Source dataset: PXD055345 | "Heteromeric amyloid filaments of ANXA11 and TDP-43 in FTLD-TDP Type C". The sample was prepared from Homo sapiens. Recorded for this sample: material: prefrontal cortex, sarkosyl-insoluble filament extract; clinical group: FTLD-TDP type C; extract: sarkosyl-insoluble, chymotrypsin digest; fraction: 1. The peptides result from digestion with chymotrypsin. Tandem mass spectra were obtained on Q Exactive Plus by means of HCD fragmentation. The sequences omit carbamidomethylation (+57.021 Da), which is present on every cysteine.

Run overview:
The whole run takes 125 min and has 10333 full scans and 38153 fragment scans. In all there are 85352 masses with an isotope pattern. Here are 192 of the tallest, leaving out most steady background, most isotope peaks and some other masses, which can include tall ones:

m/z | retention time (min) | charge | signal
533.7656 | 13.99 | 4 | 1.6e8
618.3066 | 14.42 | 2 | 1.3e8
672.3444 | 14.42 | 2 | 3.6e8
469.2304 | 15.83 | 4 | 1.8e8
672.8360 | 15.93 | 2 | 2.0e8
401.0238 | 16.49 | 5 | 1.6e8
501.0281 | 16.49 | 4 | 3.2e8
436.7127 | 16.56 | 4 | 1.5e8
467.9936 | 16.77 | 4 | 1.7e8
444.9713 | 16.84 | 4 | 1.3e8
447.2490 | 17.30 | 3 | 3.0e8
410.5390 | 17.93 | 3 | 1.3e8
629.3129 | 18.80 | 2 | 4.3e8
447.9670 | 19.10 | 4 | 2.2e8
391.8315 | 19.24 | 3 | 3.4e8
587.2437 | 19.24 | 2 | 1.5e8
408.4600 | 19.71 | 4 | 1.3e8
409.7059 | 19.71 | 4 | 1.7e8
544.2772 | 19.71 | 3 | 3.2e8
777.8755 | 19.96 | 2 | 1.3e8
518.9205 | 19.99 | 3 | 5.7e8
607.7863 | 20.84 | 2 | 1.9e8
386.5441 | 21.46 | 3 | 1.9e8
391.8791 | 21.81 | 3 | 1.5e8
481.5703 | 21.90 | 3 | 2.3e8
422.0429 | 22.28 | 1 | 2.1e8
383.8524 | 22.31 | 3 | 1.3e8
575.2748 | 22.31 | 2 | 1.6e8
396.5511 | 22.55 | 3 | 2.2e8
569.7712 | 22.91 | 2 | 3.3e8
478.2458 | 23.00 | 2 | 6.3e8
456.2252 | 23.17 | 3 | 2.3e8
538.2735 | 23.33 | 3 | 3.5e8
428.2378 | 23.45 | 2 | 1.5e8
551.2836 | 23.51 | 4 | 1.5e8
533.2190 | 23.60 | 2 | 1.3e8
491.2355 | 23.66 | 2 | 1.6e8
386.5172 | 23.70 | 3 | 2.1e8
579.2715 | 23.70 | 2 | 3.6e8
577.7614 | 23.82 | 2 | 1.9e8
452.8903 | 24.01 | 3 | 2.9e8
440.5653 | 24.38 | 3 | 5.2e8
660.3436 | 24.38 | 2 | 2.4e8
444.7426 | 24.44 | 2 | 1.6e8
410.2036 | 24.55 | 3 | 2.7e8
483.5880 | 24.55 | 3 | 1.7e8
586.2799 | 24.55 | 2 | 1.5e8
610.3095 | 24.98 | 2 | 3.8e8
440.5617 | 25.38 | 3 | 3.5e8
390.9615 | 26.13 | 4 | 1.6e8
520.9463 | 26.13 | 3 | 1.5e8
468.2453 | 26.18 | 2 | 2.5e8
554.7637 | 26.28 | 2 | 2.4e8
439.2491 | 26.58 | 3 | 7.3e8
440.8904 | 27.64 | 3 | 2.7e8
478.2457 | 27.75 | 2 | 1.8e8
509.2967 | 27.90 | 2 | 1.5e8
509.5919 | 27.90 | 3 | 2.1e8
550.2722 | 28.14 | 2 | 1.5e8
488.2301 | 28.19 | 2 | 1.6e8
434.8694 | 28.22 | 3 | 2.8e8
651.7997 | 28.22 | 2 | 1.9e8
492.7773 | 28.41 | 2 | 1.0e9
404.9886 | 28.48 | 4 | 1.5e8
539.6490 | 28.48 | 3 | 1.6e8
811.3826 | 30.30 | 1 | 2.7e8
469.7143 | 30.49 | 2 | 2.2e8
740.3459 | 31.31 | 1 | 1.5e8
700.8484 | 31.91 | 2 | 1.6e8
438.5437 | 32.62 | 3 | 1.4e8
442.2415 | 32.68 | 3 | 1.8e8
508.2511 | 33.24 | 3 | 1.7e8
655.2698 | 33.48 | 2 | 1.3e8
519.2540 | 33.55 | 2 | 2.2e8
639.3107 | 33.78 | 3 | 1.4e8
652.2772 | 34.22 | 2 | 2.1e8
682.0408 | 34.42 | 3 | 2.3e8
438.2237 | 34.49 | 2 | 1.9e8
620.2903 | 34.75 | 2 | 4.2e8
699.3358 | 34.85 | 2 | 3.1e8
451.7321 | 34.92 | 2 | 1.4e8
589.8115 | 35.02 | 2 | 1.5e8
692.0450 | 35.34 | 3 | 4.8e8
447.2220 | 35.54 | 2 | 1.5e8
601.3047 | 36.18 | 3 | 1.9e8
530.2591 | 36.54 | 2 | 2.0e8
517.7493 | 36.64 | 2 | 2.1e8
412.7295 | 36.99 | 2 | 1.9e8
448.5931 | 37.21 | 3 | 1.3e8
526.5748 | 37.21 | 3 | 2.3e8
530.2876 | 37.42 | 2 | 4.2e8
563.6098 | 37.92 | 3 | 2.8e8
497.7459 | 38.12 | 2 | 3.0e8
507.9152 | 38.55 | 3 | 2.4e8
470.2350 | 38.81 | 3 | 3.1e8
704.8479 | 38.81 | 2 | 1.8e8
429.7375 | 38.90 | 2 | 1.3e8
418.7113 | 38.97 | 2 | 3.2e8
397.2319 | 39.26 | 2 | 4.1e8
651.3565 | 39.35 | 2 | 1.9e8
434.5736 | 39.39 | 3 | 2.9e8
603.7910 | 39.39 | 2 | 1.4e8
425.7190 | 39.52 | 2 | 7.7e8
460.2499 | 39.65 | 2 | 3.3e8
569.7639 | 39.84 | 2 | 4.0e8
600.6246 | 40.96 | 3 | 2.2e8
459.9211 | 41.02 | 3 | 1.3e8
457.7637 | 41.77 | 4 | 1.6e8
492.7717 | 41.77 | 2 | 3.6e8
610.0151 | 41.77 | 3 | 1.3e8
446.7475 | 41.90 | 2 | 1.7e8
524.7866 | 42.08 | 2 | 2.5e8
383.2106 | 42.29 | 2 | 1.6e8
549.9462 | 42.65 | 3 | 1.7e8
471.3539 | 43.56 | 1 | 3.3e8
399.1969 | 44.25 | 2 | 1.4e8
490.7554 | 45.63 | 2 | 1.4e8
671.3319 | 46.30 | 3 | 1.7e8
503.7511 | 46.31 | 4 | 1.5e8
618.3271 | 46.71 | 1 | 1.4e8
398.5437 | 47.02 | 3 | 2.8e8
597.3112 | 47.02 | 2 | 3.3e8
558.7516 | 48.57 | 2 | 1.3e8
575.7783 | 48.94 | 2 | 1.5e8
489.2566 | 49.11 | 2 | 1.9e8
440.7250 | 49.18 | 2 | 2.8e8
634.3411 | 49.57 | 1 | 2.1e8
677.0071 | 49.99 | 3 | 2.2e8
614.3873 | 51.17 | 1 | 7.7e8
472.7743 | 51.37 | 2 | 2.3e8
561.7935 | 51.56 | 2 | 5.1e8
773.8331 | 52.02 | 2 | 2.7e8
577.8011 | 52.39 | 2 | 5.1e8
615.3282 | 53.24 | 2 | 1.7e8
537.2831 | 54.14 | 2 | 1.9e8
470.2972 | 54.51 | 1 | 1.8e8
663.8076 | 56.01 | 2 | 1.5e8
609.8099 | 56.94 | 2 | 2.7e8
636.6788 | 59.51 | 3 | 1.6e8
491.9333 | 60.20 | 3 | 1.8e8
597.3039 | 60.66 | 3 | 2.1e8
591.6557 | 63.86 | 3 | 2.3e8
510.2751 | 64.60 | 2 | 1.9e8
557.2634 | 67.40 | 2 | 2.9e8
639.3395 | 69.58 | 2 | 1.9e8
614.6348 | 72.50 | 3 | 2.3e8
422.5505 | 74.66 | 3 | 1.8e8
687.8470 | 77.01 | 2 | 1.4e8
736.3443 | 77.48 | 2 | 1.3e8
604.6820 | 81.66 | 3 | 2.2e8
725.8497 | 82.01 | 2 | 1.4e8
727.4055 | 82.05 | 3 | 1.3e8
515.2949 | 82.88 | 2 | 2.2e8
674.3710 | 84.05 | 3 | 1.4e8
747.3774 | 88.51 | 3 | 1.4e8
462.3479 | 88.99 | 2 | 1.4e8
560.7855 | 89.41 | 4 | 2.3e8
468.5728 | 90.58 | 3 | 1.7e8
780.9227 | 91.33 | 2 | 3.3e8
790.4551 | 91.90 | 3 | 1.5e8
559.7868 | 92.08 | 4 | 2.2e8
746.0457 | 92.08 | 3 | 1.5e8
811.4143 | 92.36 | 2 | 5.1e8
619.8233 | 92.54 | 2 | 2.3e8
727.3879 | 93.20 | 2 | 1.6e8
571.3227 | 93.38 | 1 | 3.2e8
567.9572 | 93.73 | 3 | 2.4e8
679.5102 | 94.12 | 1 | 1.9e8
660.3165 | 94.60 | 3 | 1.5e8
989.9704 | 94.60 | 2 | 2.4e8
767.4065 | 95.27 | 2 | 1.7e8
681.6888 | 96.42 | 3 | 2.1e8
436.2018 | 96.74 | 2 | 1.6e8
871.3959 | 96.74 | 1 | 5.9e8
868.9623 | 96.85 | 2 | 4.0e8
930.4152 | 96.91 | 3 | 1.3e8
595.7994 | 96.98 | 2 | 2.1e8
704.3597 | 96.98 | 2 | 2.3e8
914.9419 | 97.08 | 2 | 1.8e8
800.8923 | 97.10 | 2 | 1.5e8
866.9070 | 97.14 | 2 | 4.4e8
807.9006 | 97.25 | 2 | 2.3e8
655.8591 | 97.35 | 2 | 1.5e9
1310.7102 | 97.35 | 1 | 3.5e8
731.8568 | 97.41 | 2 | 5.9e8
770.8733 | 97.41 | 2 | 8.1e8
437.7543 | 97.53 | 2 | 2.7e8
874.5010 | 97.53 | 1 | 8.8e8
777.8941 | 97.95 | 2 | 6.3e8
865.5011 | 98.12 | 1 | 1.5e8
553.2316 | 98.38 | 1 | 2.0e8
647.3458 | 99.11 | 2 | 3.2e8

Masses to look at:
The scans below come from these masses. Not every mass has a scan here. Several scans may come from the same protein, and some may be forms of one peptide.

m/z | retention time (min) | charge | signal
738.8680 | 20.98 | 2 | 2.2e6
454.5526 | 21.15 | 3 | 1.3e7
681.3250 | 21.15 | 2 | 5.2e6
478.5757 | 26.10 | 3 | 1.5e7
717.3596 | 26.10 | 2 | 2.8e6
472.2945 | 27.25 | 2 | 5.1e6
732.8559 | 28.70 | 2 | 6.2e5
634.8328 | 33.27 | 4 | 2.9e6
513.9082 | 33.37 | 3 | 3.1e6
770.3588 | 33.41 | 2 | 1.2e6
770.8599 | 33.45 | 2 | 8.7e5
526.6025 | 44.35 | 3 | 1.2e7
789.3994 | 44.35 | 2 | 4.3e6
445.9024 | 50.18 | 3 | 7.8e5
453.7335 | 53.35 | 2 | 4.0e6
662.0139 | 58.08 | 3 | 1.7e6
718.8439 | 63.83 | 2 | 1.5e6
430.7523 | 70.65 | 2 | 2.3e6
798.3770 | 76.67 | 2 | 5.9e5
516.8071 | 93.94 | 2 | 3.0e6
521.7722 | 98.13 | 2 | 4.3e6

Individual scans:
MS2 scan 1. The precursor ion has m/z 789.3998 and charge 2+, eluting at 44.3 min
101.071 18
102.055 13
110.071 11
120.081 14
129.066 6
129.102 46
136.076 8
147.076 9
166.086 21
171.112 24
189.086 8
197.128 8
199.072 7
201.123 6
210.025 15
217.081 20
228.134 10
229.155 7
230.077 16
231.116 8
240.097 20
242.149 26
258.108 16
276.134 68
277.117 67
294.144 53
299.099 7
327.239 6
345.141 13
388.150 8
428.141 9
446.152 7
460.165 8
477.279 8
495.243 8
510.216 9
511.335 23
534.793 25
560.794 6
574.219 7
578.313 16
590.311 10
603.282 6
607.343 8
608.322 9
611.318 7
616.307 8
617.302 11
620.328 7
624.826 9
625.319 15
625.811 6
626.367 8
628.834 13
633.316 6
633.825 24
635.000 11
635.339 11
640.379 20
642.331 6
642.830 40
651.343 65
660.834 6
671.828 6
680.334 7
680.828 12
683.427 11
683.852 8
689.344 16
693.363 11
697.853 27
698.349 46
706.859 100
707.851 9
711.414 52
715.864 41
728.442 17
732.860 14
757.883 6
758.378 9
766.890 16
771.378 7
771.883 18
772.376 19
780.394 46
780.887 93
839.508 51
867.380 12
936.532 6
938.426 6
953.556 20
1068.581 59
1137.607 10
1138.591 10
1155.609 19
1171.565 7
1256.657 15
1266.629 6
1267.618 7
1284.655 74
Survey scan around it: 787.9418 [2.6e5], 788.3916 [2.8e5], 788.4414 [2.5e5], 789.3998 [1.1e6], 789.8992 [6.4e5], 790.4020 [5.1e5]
Proposed peptides:
  LGALREAKNDSEQF, 0.99
Fragment assignments: immonium Q = 101.071, immonium E = 102.055, immonium F = 120.081, internal GA = 129.066, y1 = 166.086, b2 = 171.112, internal SE-CO = 189.086, internal SE-H2O = 199.072, internal SE = 217.081, internal ND = 230.077, internal EQ-H2O = 240.097, b3 = 242.149, internal EQ = 258.108, y2-H2O = 276.134, y2-NH3 = 277.117, y2 = 294.144, internal SEQ = 345.141, internal NDSE = 446.152, internal DSEQ = 460.165, b9 2+ = 477.279, y4 = 510.216, b5 = 511.335, b10 2+ = 534.793, b11 2+ = 578.313, y10-H2O 2+ = 603.282, b12-H2O 2+ = 633.825, b6 = 640.379, b12 2+ = 642.830, b13-H2O 2+ = 697.853, b13-NH3 2+ = 698.349, b13 2+ = 706.859, b7 = 711.414, y13 2+ = 732.860, prec-H2O 2+ = 780.394, prec-NH3 2+ = 780.887, b8 = 839.508, y7 = 867.380, b9-NH3 = 936.532, y8 = 938.426, b9 = 953.556, b10 = 1068.581, b11-H2O = 1137.607, b11-NH3 = 1138.591, b11 = 1155.609, a12 = 1256.657, b12-NH3 = 1267.618, b12 = 1284.655

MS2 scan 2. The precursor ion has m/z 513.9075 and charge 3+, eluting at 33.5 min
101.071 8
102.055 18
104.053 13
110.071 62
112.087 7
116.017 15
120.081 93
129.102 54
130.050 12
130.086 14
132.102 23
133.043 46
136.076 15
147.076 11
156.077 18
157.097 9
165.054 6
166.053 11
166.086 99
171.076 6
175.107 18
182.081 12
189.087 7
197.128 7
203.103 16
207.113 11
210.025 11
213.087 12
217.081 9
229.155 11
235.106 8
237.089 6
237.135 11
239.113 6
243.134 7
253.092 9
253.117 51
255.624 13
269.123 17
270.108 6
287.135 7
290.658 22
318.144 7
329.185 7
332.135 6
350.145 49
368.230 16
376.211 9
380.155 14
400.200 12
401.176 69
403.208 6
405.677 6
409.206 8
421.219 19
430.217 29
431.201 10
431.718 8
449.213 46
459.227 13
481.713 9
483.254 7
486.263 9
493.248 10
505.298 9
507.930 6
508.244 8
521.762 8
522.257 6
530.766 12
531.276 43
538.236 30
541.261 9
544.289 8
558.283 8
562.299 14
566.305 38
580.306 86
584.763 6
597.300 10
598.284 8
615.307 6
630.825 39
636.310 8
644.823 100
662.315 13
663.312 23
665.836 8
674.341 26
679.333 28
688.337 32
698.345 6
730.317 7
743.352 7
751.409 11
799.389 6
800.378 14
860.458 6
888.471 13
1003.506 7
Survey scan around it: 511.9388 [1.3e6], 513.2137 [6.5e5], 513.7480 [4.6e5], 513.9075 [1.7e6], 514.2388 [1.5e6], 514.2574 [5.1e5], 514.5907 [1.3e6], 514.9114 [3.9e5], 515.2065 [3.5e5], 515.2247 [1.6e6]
Proposed peptides:
  TTKEAPDGCPDHVL, 0.99
Fragment assignments: immonium E = 102.055, immonium H = 110.071, y1 = 132.102, immonium C(cam) = 133.043, b3-H2O 2+ = 157.097, a2 = 175.107, b2 = 203.103, y5 2+ = 290.658, y3 = 368.230, y4 = 483.254, b5 = 531.276, y5-H2O = 562.299, y5 = 580.306, b7 = 743.352, b8 = 800.378

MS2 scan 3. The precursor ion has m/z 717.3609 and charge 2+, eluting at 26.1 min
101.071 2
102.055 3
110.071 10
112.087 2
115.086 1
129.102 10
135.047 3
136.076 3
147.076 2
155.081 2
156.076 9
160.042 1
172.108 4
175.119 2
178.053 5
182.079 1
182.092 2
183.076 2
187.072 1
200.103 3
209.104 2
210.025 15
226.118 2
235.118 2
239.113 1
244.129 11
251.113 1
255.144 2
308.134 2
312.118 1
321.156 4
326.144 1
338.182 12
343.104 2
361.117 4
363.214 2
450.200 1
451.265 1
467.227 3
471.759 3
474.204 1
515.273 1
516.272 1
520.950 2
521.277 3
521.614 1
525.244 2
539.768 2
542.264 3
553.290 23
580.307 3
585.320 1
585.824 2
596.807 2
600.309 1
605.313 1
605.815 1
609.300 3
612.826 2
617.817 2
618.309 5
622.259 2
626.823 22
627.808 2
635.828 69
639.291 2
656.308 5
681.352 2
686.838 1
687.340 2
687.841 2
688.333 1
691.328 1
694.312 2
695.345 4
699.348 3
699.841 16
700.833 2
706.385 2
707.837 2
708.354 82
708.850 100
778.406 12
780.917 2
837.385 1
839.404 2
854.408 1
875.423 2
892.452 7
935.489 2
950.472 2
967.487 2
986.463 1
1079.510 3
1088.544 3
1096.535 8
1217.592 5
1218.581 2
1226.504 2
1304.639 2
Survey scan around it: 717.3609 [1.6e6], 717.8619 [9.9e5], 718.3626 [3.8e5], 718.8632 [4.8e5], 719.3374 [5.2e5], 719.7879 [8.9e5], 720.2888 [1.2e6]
Proposed peptides:
  QAEGRNPTLERY, 0.99
Fragment assignments: a1 = 101.071, immonium E = 102.055, immonium R-NH3 = 112.087, immonium Y = 136.076, a2 = 172.108, y1 = 182.079, b2-H2O = 182.092, b2-NH3 = 183.076, internal EG = 187.072, b2 = 200.103, b3-NH3 = 312.118, y2-NH3 = 321.156, y2 = 338.182, y3-NH3 = 450.200, y3 = 467.227, y8-NH3 2+ = 516.272, b5-NH3 = 525.244, b10-H2O 2+ = 539.768, b5 = 542.264, y9 2+ = 553.290, y4 = 580.307, y10-NH3 2+ = 609.300, y10 2+ = 617.817, b11-NH3 2+ = 618.309, b11 2+ = 626.823, b6-NH3 = 639.291, b6 = 656.308, y5 = 681.352, prec-H2O 2+ = 708.354, prec-NH3 2+ = 708.850, y6 = 778.406, b8-NH3 = 837.385, b8 = 854.408, y7-NH3 = 875.423, y7 = 892.452, b9-NH3 = 950.472, b9 = 967.487, b10-NH3 = 1079.510, y9-NH3 = 1088.544, b10 = 1096.535, y10-NH3 = 1217.592

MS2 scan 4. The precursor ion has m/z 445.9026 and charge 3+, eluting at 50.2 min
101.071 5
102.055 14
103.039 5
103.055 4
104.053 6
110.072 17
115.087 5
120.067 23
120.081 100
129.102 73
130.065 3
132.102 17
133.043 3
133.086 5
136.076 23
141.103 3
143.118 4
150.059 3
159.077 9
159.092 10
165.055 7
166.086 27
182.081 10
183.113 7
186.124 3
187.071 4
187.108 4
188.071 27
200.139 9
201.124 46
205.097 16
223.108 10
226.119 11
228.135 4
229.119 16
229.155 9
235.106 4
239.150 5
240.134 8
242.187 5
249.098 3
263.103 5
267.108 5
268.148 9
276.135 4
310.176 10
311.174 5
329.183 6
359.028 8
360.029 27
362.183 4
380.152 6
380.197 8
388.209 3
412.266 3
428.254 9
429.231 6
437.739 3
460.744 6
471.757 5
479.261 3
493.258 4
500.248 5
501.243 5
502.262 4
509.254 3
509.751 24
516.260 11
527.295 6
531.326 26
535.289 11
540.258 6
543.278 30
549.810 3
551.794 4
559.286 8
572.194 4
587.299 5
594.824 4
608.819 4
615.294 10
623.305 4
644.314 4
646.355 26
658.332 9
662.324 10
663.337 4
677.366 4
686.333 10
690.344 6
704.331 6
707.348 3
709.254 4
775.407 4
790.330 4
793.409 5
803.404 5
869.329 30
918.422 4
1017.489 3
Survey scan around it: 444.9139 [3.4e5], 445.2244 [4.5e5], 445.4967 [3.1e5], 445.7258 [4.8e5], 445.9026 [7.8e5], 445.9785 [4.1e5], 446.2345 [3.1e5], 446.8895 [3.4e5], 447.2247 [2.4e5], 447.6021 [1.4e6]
Proposed peptides:
  KAEVDFDGRVVT, 0.99
Fragment assignments: y1-H2O = 102.055, y1 = 120.067, immonium F = 120.081, b2-NH3 = 183.113, b2 = 200.139, y2-H2O = 201.124, b3-H2O = 311.174, b3 = 329.183, y7-H2O 2+ = 388.209, internal GRVV = 412.266, b4 = 428.254, b9-NH3 2+ = 501.243, b9 2+ = 509.751, y5 = 531.326, b5 = 543.278, b10 2+ = 559.286, b11 2+ = 608.819, y6 = 646.355, b6 = 690.344, y7-H2O = 775.407

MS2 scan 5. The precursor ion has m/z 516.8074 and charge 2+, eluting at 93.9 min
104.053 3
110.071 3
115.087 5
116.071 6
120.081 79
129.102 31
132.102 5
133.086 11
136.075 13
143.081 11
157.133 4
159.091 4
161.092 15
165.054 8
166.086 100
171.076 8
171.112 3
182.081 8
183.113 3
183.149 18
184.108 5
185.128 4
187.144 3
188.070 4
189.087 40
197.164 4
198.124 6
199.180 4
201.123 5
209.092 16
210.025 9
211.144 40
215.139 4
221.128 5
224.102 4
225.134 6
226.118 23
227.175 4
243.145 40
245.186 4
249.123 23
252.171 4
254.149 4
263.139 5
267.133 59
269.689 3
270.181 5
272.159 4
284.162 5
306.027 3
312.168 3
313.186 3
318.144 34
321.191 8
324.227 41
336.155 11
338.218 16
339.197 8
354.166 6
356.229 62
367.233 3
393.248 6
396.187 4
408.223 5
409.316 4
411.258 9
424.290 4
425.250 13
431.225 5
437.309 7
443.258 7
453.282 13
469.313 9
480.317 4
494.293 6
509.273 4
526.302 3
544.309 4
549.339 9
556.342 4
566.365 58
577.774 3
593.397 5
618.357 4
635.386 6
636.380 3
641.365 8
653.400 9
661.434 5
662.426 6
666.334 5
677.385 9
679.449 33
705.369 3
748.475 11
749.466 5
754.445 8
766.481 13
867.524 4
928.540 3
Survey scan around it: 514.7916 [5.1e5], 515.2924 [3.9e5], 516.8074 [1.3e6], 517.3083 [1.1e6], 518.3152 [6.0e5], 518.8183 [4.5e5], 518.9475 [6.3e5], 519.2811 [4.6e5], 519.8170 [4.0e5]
Proposed peptides:
  NKIPILSTF, 0.99
Fragment assignments: immonium F = 120.081, internal ST-CO = 161.092, y1 = 166.086, internal ST-H2O = 171.076, internal LS-H2O = 183.113, internal IP-CO = 183.149, internal ST = 189.087, internal IL-CO = 199.180, internal LS = 201.123, internal IP = 211.144, b2-H2O = 225.134, b2-NH3 = 226.118, internal IL = 227.175, b2 = 243.145, y2-H2O = 249.123, y2 = 267.133, internal IPI = 324.227, y3-H2O = 336.155, b3-H2O = 338.218, y3 = 354.166, b3 = 356.229, internal PILS = 411.258, internal IPIL = 437.309, b4 = 453.282, b5-NH3 = 549.339, b5 = 566.365, b6-H2O = 661.434, b6-NH3 = 662.426, y6 = 677.385, b6 = 679.449, b7-H2O = 748.475, b7 = 766.481, b8 = 867.524

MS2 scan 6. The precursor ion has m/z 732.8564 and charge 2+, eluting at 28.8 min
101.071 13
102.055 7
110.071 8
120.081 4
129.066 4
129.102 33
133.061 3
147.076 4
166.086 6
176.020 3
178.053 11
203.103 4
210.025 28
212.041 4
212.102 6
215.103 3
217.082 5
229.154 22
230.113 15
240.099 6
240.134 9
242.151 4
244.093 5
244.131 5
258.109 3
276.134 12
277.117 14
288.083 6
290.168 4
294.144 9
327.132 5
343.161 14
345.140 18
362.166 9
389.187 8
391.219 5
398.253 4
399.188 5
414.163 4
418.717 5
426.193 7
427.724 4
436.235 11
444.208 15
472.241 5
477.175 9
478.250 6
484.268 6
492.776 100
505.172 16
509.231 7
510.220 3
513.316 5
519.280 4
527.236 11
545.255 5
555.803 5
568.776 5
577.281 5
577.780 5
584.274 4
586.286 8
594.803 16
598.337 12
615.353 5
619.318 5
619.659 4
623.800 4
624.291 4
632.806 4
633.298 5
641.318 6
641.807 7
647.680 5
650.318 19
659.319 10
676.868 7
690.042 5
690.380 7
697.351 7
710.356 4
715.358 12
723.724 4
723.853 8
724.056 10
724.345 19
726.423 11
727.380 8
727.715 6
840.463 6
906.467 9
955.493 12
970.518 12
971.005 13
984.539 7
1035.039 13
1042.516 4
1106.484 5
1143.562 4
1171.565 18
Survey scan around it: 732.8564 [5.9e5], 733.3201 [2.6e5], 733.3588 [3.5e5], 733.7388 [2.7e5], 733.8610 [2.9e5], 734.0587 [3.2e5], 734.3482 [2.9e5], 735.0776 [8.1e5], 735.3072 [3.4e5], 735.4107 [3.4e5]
Compared with scan 1, this peptide measures about 113.09 Da lighter. Shared peaks include scan 1's y1, y2 and y4. Moved by the same mass: that scan's b3 to 129.066 (b2 here), b5 to 398.253 (b4 here), b7 to 598.337 (b6 here), b8 to 726.423 (b7 here), b9 to 840.463 (b8 here).
Proposed peptides:
  GALREAKNDSEQF, 0.99
Fragment assignments: a2 = 101.071, immonium E = 102.055, immonium F = 120.081, b2 = 129.066, y1 = 166.086, b3 = 242.151, y2-H2O = 276.134, y2-NH3 = 277.117, y2 = 294.144, internal SEQ-H2O = 327.132, internal SEQ = 345.140, b4 = 398.253, b9 2+ = 478.250, y4 = 510.220, b11-H2O 2+ = 577.281, b11-NH3 2+ = 577.780, b11 2+ = 586.286, b6 = 598.337, b12-H2O 2+ = 641.318, b12-NH3 2+ = 641.807, b12 2+ = 650.318, prec-H2O 2+ = 723.853, prec-NH3 2+ = 724.345, b7 = 726.423, b8 = 840.463, b9 = 955.493, b10 = 1042.516, b11 = 1171.565

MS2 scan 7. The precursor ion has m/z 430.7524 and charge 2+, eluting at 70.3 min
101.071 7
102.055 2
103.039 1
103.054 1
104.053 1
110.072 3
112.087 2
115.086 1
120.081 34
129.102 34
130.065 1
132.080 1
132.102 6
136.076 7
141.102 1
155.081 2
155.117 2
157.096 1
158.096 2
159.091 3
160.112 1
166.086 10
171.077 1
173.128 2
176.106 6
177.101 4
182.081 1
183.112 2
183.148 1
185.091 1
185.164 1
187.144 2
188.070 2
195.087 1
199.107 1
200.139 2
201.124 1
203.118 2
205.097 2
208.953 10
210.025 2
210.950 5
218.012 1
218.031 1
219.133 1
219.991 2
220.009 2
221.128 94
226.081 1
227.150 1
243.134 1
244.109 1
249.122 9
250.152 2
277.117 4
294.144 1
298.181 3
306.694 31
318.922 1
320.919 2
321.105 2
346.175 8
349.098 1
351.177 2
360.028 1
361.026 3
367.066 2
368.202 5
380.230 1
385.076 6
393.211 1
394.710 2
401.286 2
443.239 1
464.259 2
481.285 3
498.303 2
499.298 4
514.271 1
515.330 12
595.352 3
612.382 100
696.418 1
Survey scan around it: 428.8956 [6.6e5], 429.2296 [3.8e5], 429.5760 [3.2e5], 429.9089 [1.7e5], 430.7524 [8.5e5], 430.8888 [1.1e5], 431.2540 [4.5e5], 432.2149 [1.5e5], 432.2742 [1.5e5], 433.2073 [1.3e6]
Proposed peptides:
  TFPNRLL, 0.99
Fragment assignments: immonium R-NH3 = 112.087, immonium F = 120.081, y1 = 132.102, a2 = 221.128, b2 = 249.122, y5-NH3 2+ = 298.181, y5 2+ = 306.694, b3 = 346.175, internal PNR = 368.202, y6 2+ = 380.230, y3 = 401.286, internal PNRL = 481.285, y4-NH3 = 498.303, y4 = 515.330, y5-NH3 = 595.352, y5 = 612.382

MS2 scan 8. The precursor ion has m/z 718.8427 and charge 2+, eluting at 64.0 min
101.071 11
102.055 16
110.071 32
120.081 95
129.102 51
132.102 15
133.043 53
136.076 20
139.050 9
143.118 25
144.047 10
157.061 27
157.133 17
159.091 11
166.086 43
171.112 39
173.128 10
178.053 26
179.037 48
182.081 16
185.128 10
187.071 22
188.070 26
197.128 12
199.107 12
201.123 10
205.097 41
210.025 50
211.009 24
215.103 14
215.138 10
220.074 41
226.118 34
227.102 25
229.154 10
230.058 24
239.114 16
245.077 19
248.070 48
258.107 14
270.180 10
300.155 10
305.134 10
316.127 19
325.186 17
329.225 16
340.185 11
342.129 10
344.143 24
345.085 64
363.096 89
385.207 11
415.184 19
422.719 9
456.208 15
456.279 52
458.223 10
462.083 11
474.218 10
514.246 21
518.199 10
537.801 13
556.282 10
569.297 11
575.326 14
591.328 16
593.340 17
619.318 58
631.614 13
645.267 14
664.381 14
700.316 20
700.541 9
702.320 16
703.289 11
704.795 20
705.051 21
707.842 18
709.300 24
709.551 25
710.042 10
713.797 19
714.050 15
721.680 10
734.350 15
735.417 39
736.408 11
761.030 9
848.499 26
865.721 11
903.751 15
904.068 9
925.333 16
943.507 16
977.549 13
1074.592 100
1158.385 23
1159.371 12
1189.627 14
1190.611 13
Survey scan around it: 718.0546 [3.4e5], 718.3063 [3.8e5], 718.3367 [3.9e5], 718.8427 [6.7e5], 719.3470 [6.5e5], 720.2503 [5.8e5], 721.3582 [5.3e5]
Proposed peptides:
  CSDPELAAHPQVL, 0.99
Fragment assignments: immonium Q = 101.071, immonium E = 102.055, immonium H = 110.071, y1 = 132.102, a1 = 133.043, a2 = 220.074, b2-H2O = 230.058, b2 = 248.070, internal PQV = 325.186, internal PEL = 340.185, internal DPE = 342.129, b3-H2O = 345.085, b3 = 363.096, internal ELAA = 385.207, y4 = 456.279, y10 2+ = 537.801, y5 = 593.340, internal PELAAH = 619.318, y6 = 664.381, y7 = 735.417, y8 = 848.499, y9 = 977.549, y10 = 1074.592, y11 = 1189.627

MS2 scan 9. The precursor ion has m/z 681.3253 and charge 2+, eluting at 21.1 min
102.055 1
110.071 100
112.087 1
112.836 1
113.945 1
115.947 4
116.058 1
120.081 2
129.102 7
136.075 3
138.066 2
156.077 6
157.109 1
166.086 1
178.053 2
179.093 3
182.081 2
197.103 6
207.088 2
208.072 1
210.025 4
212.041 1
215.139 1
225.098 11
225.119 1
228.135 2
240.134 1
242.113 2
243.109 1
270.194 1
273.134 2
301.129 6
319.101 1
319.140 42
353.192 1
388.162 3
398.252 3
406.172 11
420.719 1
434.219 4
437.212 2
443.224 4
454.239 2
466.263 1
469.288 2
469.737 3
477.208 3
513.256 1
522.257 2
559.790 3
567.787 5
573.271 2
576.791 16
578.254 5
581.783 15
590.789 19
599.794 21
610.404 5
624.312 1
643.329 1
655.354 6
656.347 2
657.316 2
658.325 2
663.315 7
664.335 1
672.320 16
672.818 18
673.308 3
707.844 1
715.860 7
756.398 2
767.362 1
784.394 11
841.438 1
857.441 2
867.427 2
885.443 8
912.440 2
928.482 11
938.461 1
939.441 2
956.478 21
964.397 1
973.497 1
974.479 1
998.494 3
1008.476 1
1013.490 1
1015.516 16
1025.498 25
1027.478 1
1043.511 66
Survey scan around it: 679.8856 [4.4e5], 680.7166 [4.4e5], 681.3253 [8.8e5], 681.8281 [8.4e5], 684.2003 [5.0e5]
Proposed peptides:
  RLQAGEETASHY, 0.99
Fragment assignments: immonium E = 102.055, immonium H = 110.071, immonium R-NH3 = 112.087, immonium Y = 136.075, y1 = 182.081, internal SH-CO = 197.103, internal SH-H2O = 207.088, internal SH = 225.098, b2 = 270.194, y2-H2O = 301.129, y2 = 319.140, y3-H2O = 388.162, b3 = 398.252, y3 = 406.172, b8-H2O 2+ = 434.219, b8 2+ = 443.224, b4 = 469.288, b9-H2O 2+ = 469.737, y4 = 477.208, b10-H2O 2+ = 513.256, b10 2+ = 522.257, y5 = 578.254, b11-H2O 2+ = 581.783, b11 2+ = 590.789, b6 = 655.354, prec-H2O 2+ = 672.320, prec-NH3 2+ = 672.818, a7 = 756.398, b7-NH3 = 767.362, b7 = 784.394, a8 = 857.441, b8-H2O = 867.427, b8 = 885.443, a9 = 928.482, b9-H2O = 938.461, b9 = 956.478, y9 = 964.397, a10 = 1015.516, b10-H2O = 1025.498, b10 = 1043.511

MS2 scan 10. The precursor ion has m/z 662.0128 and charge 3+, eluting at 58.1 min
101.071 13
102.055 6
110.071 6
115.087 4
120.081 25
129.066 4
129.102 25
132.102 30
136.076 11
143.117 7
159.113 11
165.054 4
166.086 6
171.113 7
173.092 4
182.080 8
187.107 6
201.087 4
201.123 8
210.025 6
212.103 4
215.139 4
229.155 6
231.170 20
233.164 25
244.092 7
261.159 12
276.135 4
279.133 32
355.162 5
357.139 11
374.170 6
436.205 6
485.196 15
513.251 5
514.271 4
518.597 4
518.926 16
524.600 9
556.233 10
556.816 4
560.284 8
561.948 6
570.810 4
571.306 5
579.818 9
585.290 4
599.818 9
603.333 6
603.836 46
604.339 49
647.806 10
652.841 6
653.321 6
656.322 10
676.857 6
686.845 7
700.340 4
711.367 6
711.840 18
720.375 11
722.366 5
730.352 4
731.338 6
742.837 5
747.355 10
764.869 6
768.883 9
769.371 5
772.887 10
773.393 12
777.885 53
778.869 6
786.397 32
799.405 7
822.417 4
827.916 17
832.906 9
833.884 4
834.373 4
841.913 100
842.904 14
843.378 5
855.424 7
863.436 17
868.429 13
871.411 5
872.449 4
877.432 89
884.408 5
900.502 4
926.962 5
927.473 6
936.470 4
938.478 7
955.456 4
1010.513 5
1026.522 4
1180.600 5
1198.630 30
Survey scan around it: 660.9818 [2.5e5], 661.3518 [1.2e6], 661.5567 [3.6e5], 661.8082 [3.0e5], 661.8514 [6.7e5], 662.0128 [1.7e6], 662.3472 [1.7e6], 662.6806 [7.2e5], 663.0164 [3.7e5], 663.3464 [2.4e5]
Proposed peptides:
  FLSQSHVARATPGSDQAVL, 0.99
Fragment assignments: immonium Q = 101.071, immonium H = 110.071, immonium F = 120.081, y1 = 132.102, internal VA-CO = 143.117, internal VA = 171.113, internal AT = 173.092, internal LS = 201.123, y2 = 231.170, a2 = 233.164, internal DQ = 244.092, b2 = 261.159, internal PGSD = 357.139, internal PGSDQ = 485.196, internal PGSDQA = 556.233, b11 2+ = 599.818, b13 2+ = 676.857, b6 = 700.340, b14 2+ = 720.375, b15-H2O 2+ = 768.883, y8-NH3 = 769.371, b15 2+ = 777.885, y8 = 786.397, b7 = 799.405, b16-H2O 2+ = 832.906, b16 2+ = 841.913, b17-H2O 2+ = 868.429, b17 2+ = 877.432, b18 2+ = 926.962, b11 = 1198.630

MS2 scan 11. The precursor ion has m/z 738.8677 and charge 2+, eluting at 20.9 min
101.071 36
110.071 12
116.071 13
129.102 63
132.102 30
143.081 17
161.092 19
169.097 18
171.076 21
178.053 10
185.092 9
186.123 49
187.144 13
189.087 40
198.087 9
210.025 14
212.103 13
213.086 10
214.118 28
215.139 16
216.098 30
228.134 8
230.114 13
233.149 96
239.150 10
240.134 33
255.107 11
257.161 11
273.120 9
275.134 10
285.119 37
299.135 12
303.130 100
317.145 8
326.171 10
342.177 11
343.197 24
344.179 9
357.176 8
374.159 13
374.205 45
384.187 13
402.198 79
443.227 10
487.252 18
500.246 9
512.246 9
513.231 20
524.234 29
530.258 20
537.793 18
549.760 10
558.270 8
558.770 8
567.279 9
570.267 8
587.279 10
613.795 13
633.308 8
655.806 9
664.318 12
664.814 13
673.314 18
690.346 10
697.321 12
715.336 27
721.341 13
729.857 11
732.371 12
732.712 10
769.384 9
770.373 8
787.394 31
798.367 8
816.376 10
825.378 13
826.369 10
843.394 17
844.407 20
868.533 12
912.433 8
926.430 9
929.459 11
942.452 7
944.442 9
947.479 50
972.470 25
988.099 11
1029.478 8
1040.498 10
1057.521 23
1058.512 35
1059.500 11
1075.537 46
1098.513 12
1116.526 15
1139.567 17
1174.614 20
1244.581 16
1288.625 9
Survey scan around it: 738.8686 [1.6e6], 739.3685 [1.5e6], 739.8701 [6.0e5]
Proposed peptides:
  STNVQKEGQGSQTL, 0.99
Fragment assignments: immonium Q = 101.071, y1 = 132.102, a2 = 161.092, b2-H2O = 171.076, internal NV-CO = 186.123, b2 = 189.087, internal TN-H2O = 198.087, internal QT-H2O = 212.103, internal NV = 214.118, y2-H2O = 215.139, internal TN = 216.098, internal VQ = 228.134, internal QT = 230.114, y2 = 233.149, internal QGS-H2O = 255.107, internal QK = 257.161, internal QGS = 273.120, a3 = 275.134, b3-H2O = 285.119, internal SQT-H2O = 299.135, b3 = 303.130, internal SQT = 317.145, internal NVQ = 342.177, y3-H2O = 343.197, y3-NH3 = 344.179, a4 = 374.205, b4-H2O = 384.187, b4 = 402.198, internal TNVQ = 443.227, y5-H2O = 487.252, b5-H2O = 512.246, b5-NH3 = 513.231, b5 = 530.258, b11-H2O 2+ = 549.760, b11 2+ = 558.770, b12-H2O 2+ = 613.795, y6 = 633.308, b13-H2O 2+ = 664.318, b13-NH3 2+ = 664.814, b13 2+ = 673.314, y7 = 690.346, prec-H2O 2+ = 729.857, b7-H2O = 769.384, b7-NH3 = 770.373, b7 = 787.394, b8 = 844.407, y9-H2O = 929.459, y9 = 947.479, b9 = 972.470, b10 = 1029.478, y10-H2O = 1057.521, y10-NH3 = 1058.512, y10 = 1075.537, b11-H2O = 1098.513, b11 = 1116.526, y11 = 1174.614, b12 = 1244.581, y12 = 1288.625

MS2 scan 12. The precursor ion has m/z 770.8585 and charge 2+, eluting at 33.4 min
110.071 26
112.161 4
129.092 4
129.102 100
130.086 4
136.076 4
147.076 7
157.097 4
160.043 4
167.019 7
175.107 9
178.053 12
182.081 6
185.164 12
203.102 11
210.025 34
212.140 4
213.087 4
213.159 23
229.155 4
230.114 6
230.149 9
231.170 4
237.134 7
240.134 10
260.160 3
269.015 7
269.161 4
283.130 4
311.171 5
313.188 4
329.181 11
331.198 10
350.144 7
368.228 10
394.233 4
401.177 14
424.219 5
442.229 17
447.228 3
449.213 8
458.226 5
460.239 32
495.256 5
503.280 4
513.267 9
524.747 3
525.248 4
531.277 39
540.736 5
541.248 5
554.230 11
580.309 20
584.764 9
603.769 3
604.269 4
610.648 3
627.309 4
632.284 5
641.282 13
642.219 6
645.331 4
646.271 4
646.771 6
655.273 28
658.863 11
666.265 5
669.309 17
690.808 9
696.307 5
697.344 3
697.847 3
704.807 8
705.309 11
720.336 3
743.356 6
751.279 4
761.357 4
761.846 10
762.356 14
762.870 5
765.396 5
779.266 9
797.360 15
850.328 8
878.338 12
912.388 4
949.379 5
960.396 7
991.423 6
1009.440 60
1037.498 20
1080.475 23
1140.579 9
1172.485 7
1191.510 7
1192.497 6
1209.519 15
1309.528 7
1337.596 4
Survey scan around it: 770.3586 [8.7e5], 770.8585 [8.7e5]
Proposed peptides:
  TTKEAPDGCPDHVL with an M+1 precursor, 0.99
Fragment assignments: immonium H = 110.071, a2 = 175.107, b2 = 203.102, internal TK-H2O = 212.140, internal PD = 213.087, y2-H2O = 213.159, internal TK = 230.149, y2 = 231.170, internal HV = 237.134, internal KEA-H2O = 311.171, b3-H2O = 313.188, internal KEA = 329.181, b3 = 331.198, internal PDH = 350.144, y3 = 368.228, b4-H2O = 442.229, internal PDHV = 449.213, b4 = 460.239, a5 = 503.280, b5-H2O = 513.267, b5 = 531.277, y10 2+ = 540.736, y5 = 580.309, internal PDGCPD = 642.219, b12-H2O 2+ = 646.271, b12-H2O 2+ isotope = 646.771, b12 2+ = 655.273, y12 2+ = 669.309, b13 2+ = 704.807, b13 2+ isotope = 705.309, b7 = 743.356, prec-H2O 2+ = 761.357, prec-NH3 2+ = 761.846, y7 = 797.360, y8 = 912.388, y9-H2O = 991.423, y9 = 1009.440, y10 = 1080.475, b11 = 1172.485, y11-H2O = 1191.510, y11 = 1209.519

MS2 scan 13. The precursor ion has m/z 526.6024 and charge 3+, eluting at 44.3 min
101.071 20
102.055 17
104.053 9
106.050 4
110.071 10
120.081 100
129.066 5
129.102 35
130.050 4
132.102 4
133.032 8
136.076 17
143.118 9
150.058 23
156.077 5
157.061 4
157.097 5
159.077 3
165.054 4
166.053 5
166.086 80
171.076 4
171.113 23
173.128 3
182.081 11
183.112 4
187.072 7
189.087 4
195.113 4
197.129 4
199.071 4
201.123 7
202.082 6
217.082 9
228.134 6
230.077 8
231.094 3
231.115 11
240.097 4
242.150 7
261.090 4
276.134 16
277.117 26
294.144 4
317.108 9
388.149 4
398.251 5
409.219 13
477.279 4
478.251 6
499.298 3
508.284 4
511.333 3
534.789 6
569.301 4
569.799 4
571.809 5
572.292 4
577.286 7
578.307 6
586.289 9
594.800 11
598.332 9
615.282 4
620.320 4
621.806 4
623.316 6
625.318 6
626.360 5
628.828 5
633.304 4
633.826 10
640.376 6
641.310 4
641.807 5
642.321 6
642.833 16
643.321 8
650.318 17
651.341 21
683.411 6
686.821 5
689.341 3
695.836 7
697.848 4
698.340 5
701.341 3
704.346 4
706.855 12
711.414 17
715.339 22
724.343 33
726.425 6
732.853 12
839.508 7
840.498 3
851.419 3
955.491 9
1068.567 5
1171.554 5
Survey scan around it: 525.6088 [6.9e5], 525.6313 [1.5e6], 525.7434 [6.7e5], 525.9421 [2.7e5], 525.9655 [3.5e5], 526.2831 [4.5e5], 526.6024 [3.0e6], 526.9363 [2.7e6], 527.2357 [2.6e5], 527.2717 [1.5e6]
The same neutral mass as scan 1, at another charge and at about the same time. Recurring here: that scan's b10, b10 2+, b11 2+, b12 2+, b13 2+, y1, y2 and y13 2+.
Proposed peptides:
  LGALREAKNDSEQF, 0.99
Fragment assignments: immonium Q = 101.071, immonium E = 102.055, immonium F = 120.081, internal GA = 129.066, a2 = 143.118, y1 = 166.086, b2 = 171.113, internal SE-CO = 189.087, internal SE-H2O = 199.071, internal ND-CO = 202.082, internal SE = 217.082, internal ND = 230.077, b3 = 242.150, y2-H2O = 276.134, y2-NH3 = 277.117, y2 = 294.144, internal NDS = 317.108, internal GALR = 398.251, b9 2+ = 477.279, b5 = 511.333, b10 2+ = 534.789, b11-H2O 2+ = 569.301, b11-NH3 2+ = 569.799, b11 2+ = 578.307, b12-H2O 2+ = 633.826, b6 = 640.376, b12 2+ = 642.833, y12-NH3 2+ = 695.836, b13-H2O 2+ = 697.848, b13-NH3 2+ = 698.340, y12 2+ = 704.346, b13 2+ = 706.855, b7 = 711.414, y13-NH3 2+ = 724.343, y13 2+ = 732.853, b8 = 839.508, b10 = 1068.567

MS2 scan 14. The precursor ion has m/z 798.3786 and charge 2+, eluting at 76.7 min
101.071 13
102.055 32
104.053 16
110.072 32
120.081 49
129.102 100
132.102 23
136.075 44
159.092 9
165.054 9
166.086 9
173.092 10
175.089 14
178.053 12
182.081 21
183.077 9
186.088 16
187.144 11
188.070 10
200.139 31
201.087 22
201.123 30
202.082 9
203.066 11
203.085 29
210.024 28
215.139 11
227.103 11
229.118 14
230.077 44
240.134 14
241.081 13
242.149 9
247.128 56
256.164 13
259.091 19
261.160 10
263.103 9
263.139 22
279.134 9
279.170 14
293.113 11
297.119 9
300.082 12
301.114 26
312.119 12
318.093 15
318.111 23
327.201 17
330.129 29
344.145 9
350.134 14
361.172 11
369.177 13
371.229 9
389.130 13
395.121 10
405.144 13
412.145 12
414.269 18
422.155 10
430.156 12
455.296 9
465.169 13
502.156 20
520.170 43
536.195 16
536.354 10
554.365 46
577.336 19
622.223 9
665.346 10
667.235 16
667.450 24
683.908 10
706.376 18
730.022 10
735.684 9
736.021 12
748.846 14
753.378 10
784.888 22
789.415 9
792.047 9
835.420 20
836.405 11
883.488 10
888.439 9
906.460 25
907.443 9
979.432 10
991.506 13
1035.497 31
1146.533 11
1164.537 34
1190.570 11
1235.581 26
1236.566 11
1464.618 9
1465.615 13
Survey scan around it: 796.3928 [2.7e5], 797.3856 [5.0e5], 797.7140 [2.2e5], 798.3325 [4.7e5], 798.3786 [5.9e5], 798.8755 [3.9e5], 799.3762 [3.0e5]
Proposed peptides:
  AKTLYEEAEEANDL, 0.90
Fragment assignments: immonium E = 102.055, y1 = 132.102, immonium Y = 136.075, b2 = 200.139, y2-H2O = 229.118, y2 = 247.128, internal AND = 301.114, internal EEA-H2O = 312.119, internal EEA = 330.129, y3-NH3 = 344.145, y3 = 361.172, b4 = 414.269, internal YEE = 422.155, internal EAND = 430.156, b5 = 577.336, b6 = 706.376, b7 = 835.420, b8-H2O = 888.439, b8 = 906.460, b9 = 1035.497, b10-H2O = 1146.533, b10 = 1164.537, b11 = 1235.581

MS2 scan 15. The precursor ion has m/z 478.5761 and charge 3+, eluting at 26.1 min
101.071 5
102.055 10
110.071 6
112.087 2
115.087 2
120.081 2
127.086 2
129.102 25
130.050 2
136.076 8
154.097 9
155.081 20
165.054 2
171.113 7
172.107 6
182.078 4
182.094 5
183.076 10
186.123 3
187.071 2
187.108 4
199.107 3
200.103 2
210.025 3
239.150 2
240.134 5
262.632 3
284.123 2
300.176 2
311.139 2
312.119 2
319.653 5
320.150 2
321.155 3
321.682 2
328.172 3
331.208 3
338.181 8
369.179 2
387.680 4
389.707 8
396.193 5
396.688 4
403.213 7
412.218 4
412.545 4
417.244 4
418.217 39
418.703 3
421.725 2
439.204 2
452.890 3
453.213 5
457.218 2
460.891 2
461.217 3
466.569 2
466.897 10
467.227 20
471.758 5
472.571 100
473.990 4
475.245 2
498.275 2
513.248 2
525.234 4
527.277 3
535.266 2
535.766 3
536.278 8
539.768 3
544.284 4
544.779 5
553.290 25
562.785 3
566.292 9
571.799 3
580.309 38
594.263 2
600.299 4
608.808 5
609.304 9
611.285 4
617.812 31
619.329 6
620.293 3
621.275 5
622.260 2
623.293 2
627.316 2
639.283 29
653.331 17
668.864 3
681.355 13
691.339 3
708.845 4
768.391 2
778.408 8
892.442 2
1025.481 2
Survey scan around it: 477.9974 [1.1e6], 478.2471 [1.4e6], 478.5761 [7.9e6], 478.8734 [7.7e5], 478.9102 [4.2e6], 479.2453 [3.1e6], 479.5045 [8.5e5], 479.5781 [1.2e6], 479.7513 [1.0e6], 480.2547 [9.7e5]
The same neutral mass as scan 3, at another charge and at about the same time. Recurring here: scan 3's y2, y3, y4, y5, y6, y7, y9 2+ and y10 2+.
Proposed peptides:
  QAEGRNPTLERY, 0.99
Fragment assignments: a1 = 101.071, immonium E = 102.055, immonium R-NH3 = 112.087, immonium Y = 136.076, internal PT-CO = 171.113, a2 = 172.107, b2-H2O = 182.094, b2-NH3 = 183.076, internal EG = 187.071, internal PT = 199.107, b2 = 200.103, b5-H2O 2+ = 262.632, b3-NH3 = 312.119, b6-H2O 2+ = 319.653, y2-NH3 = 321.155, internal GRN = 328.172, y2 = 338.181, y6 2+ = 389.707, b8-H2O 2+ = 418.703, internal EGRN = 457.218, y3 = 467.227, prec-H2O 3+ = 472.571, b9-H2O 2+ = 475.245, b10-H2O 2+ = 539.768, y9-H2O 2+ = 544.284, y9-NH3 2+ = 544.779, y9 2+ = 553.290, y4 = 580.309, y10-H2O 2+ = 608.808, y10-NH3 2+ = 609.304, y10 2+ = 617.812, b6-NH3 = 639.283, y11 2+ = 653.331, y5 = 681.355, y6 = 778.408, y7 = 892.442

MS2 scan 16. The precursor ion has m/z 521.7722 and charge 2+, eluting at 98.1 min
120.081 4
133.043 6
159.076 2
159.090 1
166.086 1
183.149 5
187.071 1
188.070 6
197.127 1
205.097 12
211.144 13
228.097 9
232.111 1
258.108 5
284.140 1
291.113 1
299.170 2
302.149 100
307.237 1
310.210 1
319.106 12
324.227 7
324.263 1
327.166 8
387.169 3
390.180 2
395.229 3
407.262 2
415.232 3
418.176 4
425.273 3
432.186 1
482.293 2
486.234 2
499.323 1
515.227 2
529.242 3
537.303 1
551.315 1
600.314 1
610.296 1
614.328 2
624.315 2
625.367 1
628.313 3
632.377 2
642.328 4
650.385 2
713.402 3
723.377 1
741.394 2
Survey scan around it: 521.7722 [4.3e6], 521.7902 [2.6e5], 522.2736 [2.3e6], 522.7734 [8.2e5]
Proposed peptides:
  TGCVPLLPW, 0.99
Fragment assignments: immonium C(cam) = 133.043, b2 = 159.076, immonium W = 159.090, internal PL-CO = 183.149, internal VP = 197.127, y1 = 205.097, internal PL = 211.144, y2-H2O = 284.140, a3 = 291.113, y2 = 302.149, internal VPL = 310.210, b3 = 319.106, internal PLL = 324.227, a4 = 390.180, y3 = 415.232, b4 = 418.176, b5 = 515.227, a6 = 600.314, b6-H2O = 610.296, y5 = 625.367, b6 = 628.313, a7 = 713.402, b7-H2O = 723.377, b7 = 741.394

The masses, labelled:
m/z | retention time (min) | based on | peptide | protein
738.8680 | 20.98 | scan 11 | STNVQKEGQGSQTL | SLC30A9
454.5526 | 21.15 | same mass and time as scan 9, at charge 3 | RLQAGEETASHY | NCDN
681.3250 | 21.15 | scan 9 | RLQAGEETASHY | NCDN
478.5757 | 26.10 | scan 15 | QAEGRNPTLERY | NCDN
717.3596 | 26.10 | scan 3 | QAEGRNPTLERY | NCDN
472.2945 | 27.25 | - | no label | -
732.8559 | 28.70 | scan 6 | GALREAKNDSEQF | NCDN
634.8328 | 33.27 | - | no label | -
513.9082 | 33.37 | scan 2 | TTKEAPDGCPDHVL | NCDN
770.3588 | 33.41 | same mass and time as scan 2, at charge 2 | TTKEAPDGCPDHVL | NCDN
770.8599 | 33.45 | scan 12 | TTKEAPDGCPDHVL with an M+1 precursor | NCDN
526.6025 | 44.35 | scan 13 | LGALREAKNDSEQF | NCDN
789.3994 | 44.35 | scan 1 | LGALREAKNDSEQF | NCDN
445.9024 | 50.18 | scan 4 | KAEVDFDGRVVT | SLC30A9
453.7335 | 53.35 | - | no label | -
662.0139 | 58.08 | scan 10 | FLSQSHVARATPGSDQAVL | NCDN
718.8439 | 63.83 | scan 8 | CSDPELAAHPQVL | NCDN
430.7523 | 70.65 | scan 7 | TFPNRLL | NCDN
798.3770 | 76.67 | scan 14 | AKTLYEEAEEANDL | NCDN
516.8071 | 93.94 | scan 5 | NKIPILSTF | NCDN
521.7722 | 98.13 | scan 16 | TGCVPLLPW | NCDN

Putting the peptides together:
- Scans 1, 2, 3, 5, 6, 7, 8, 9, 10, 12, 13, 14, 15 and 16: 11 peptides of Neurochondrin (NCDN, Q9UBB6). These scans cover residues 28-53, 83-103, 115-136, 425-438, 602-620, 645-653 and 706-717 of its 729 residues.
- Scans 4 and 11: 2 peptides of Proton-coupled zinc antiporter SLC30A9, mitochondrial (SLC30A9, Q6PML9). These scans cover residues 68-81 and 491-502 of its 568 residues.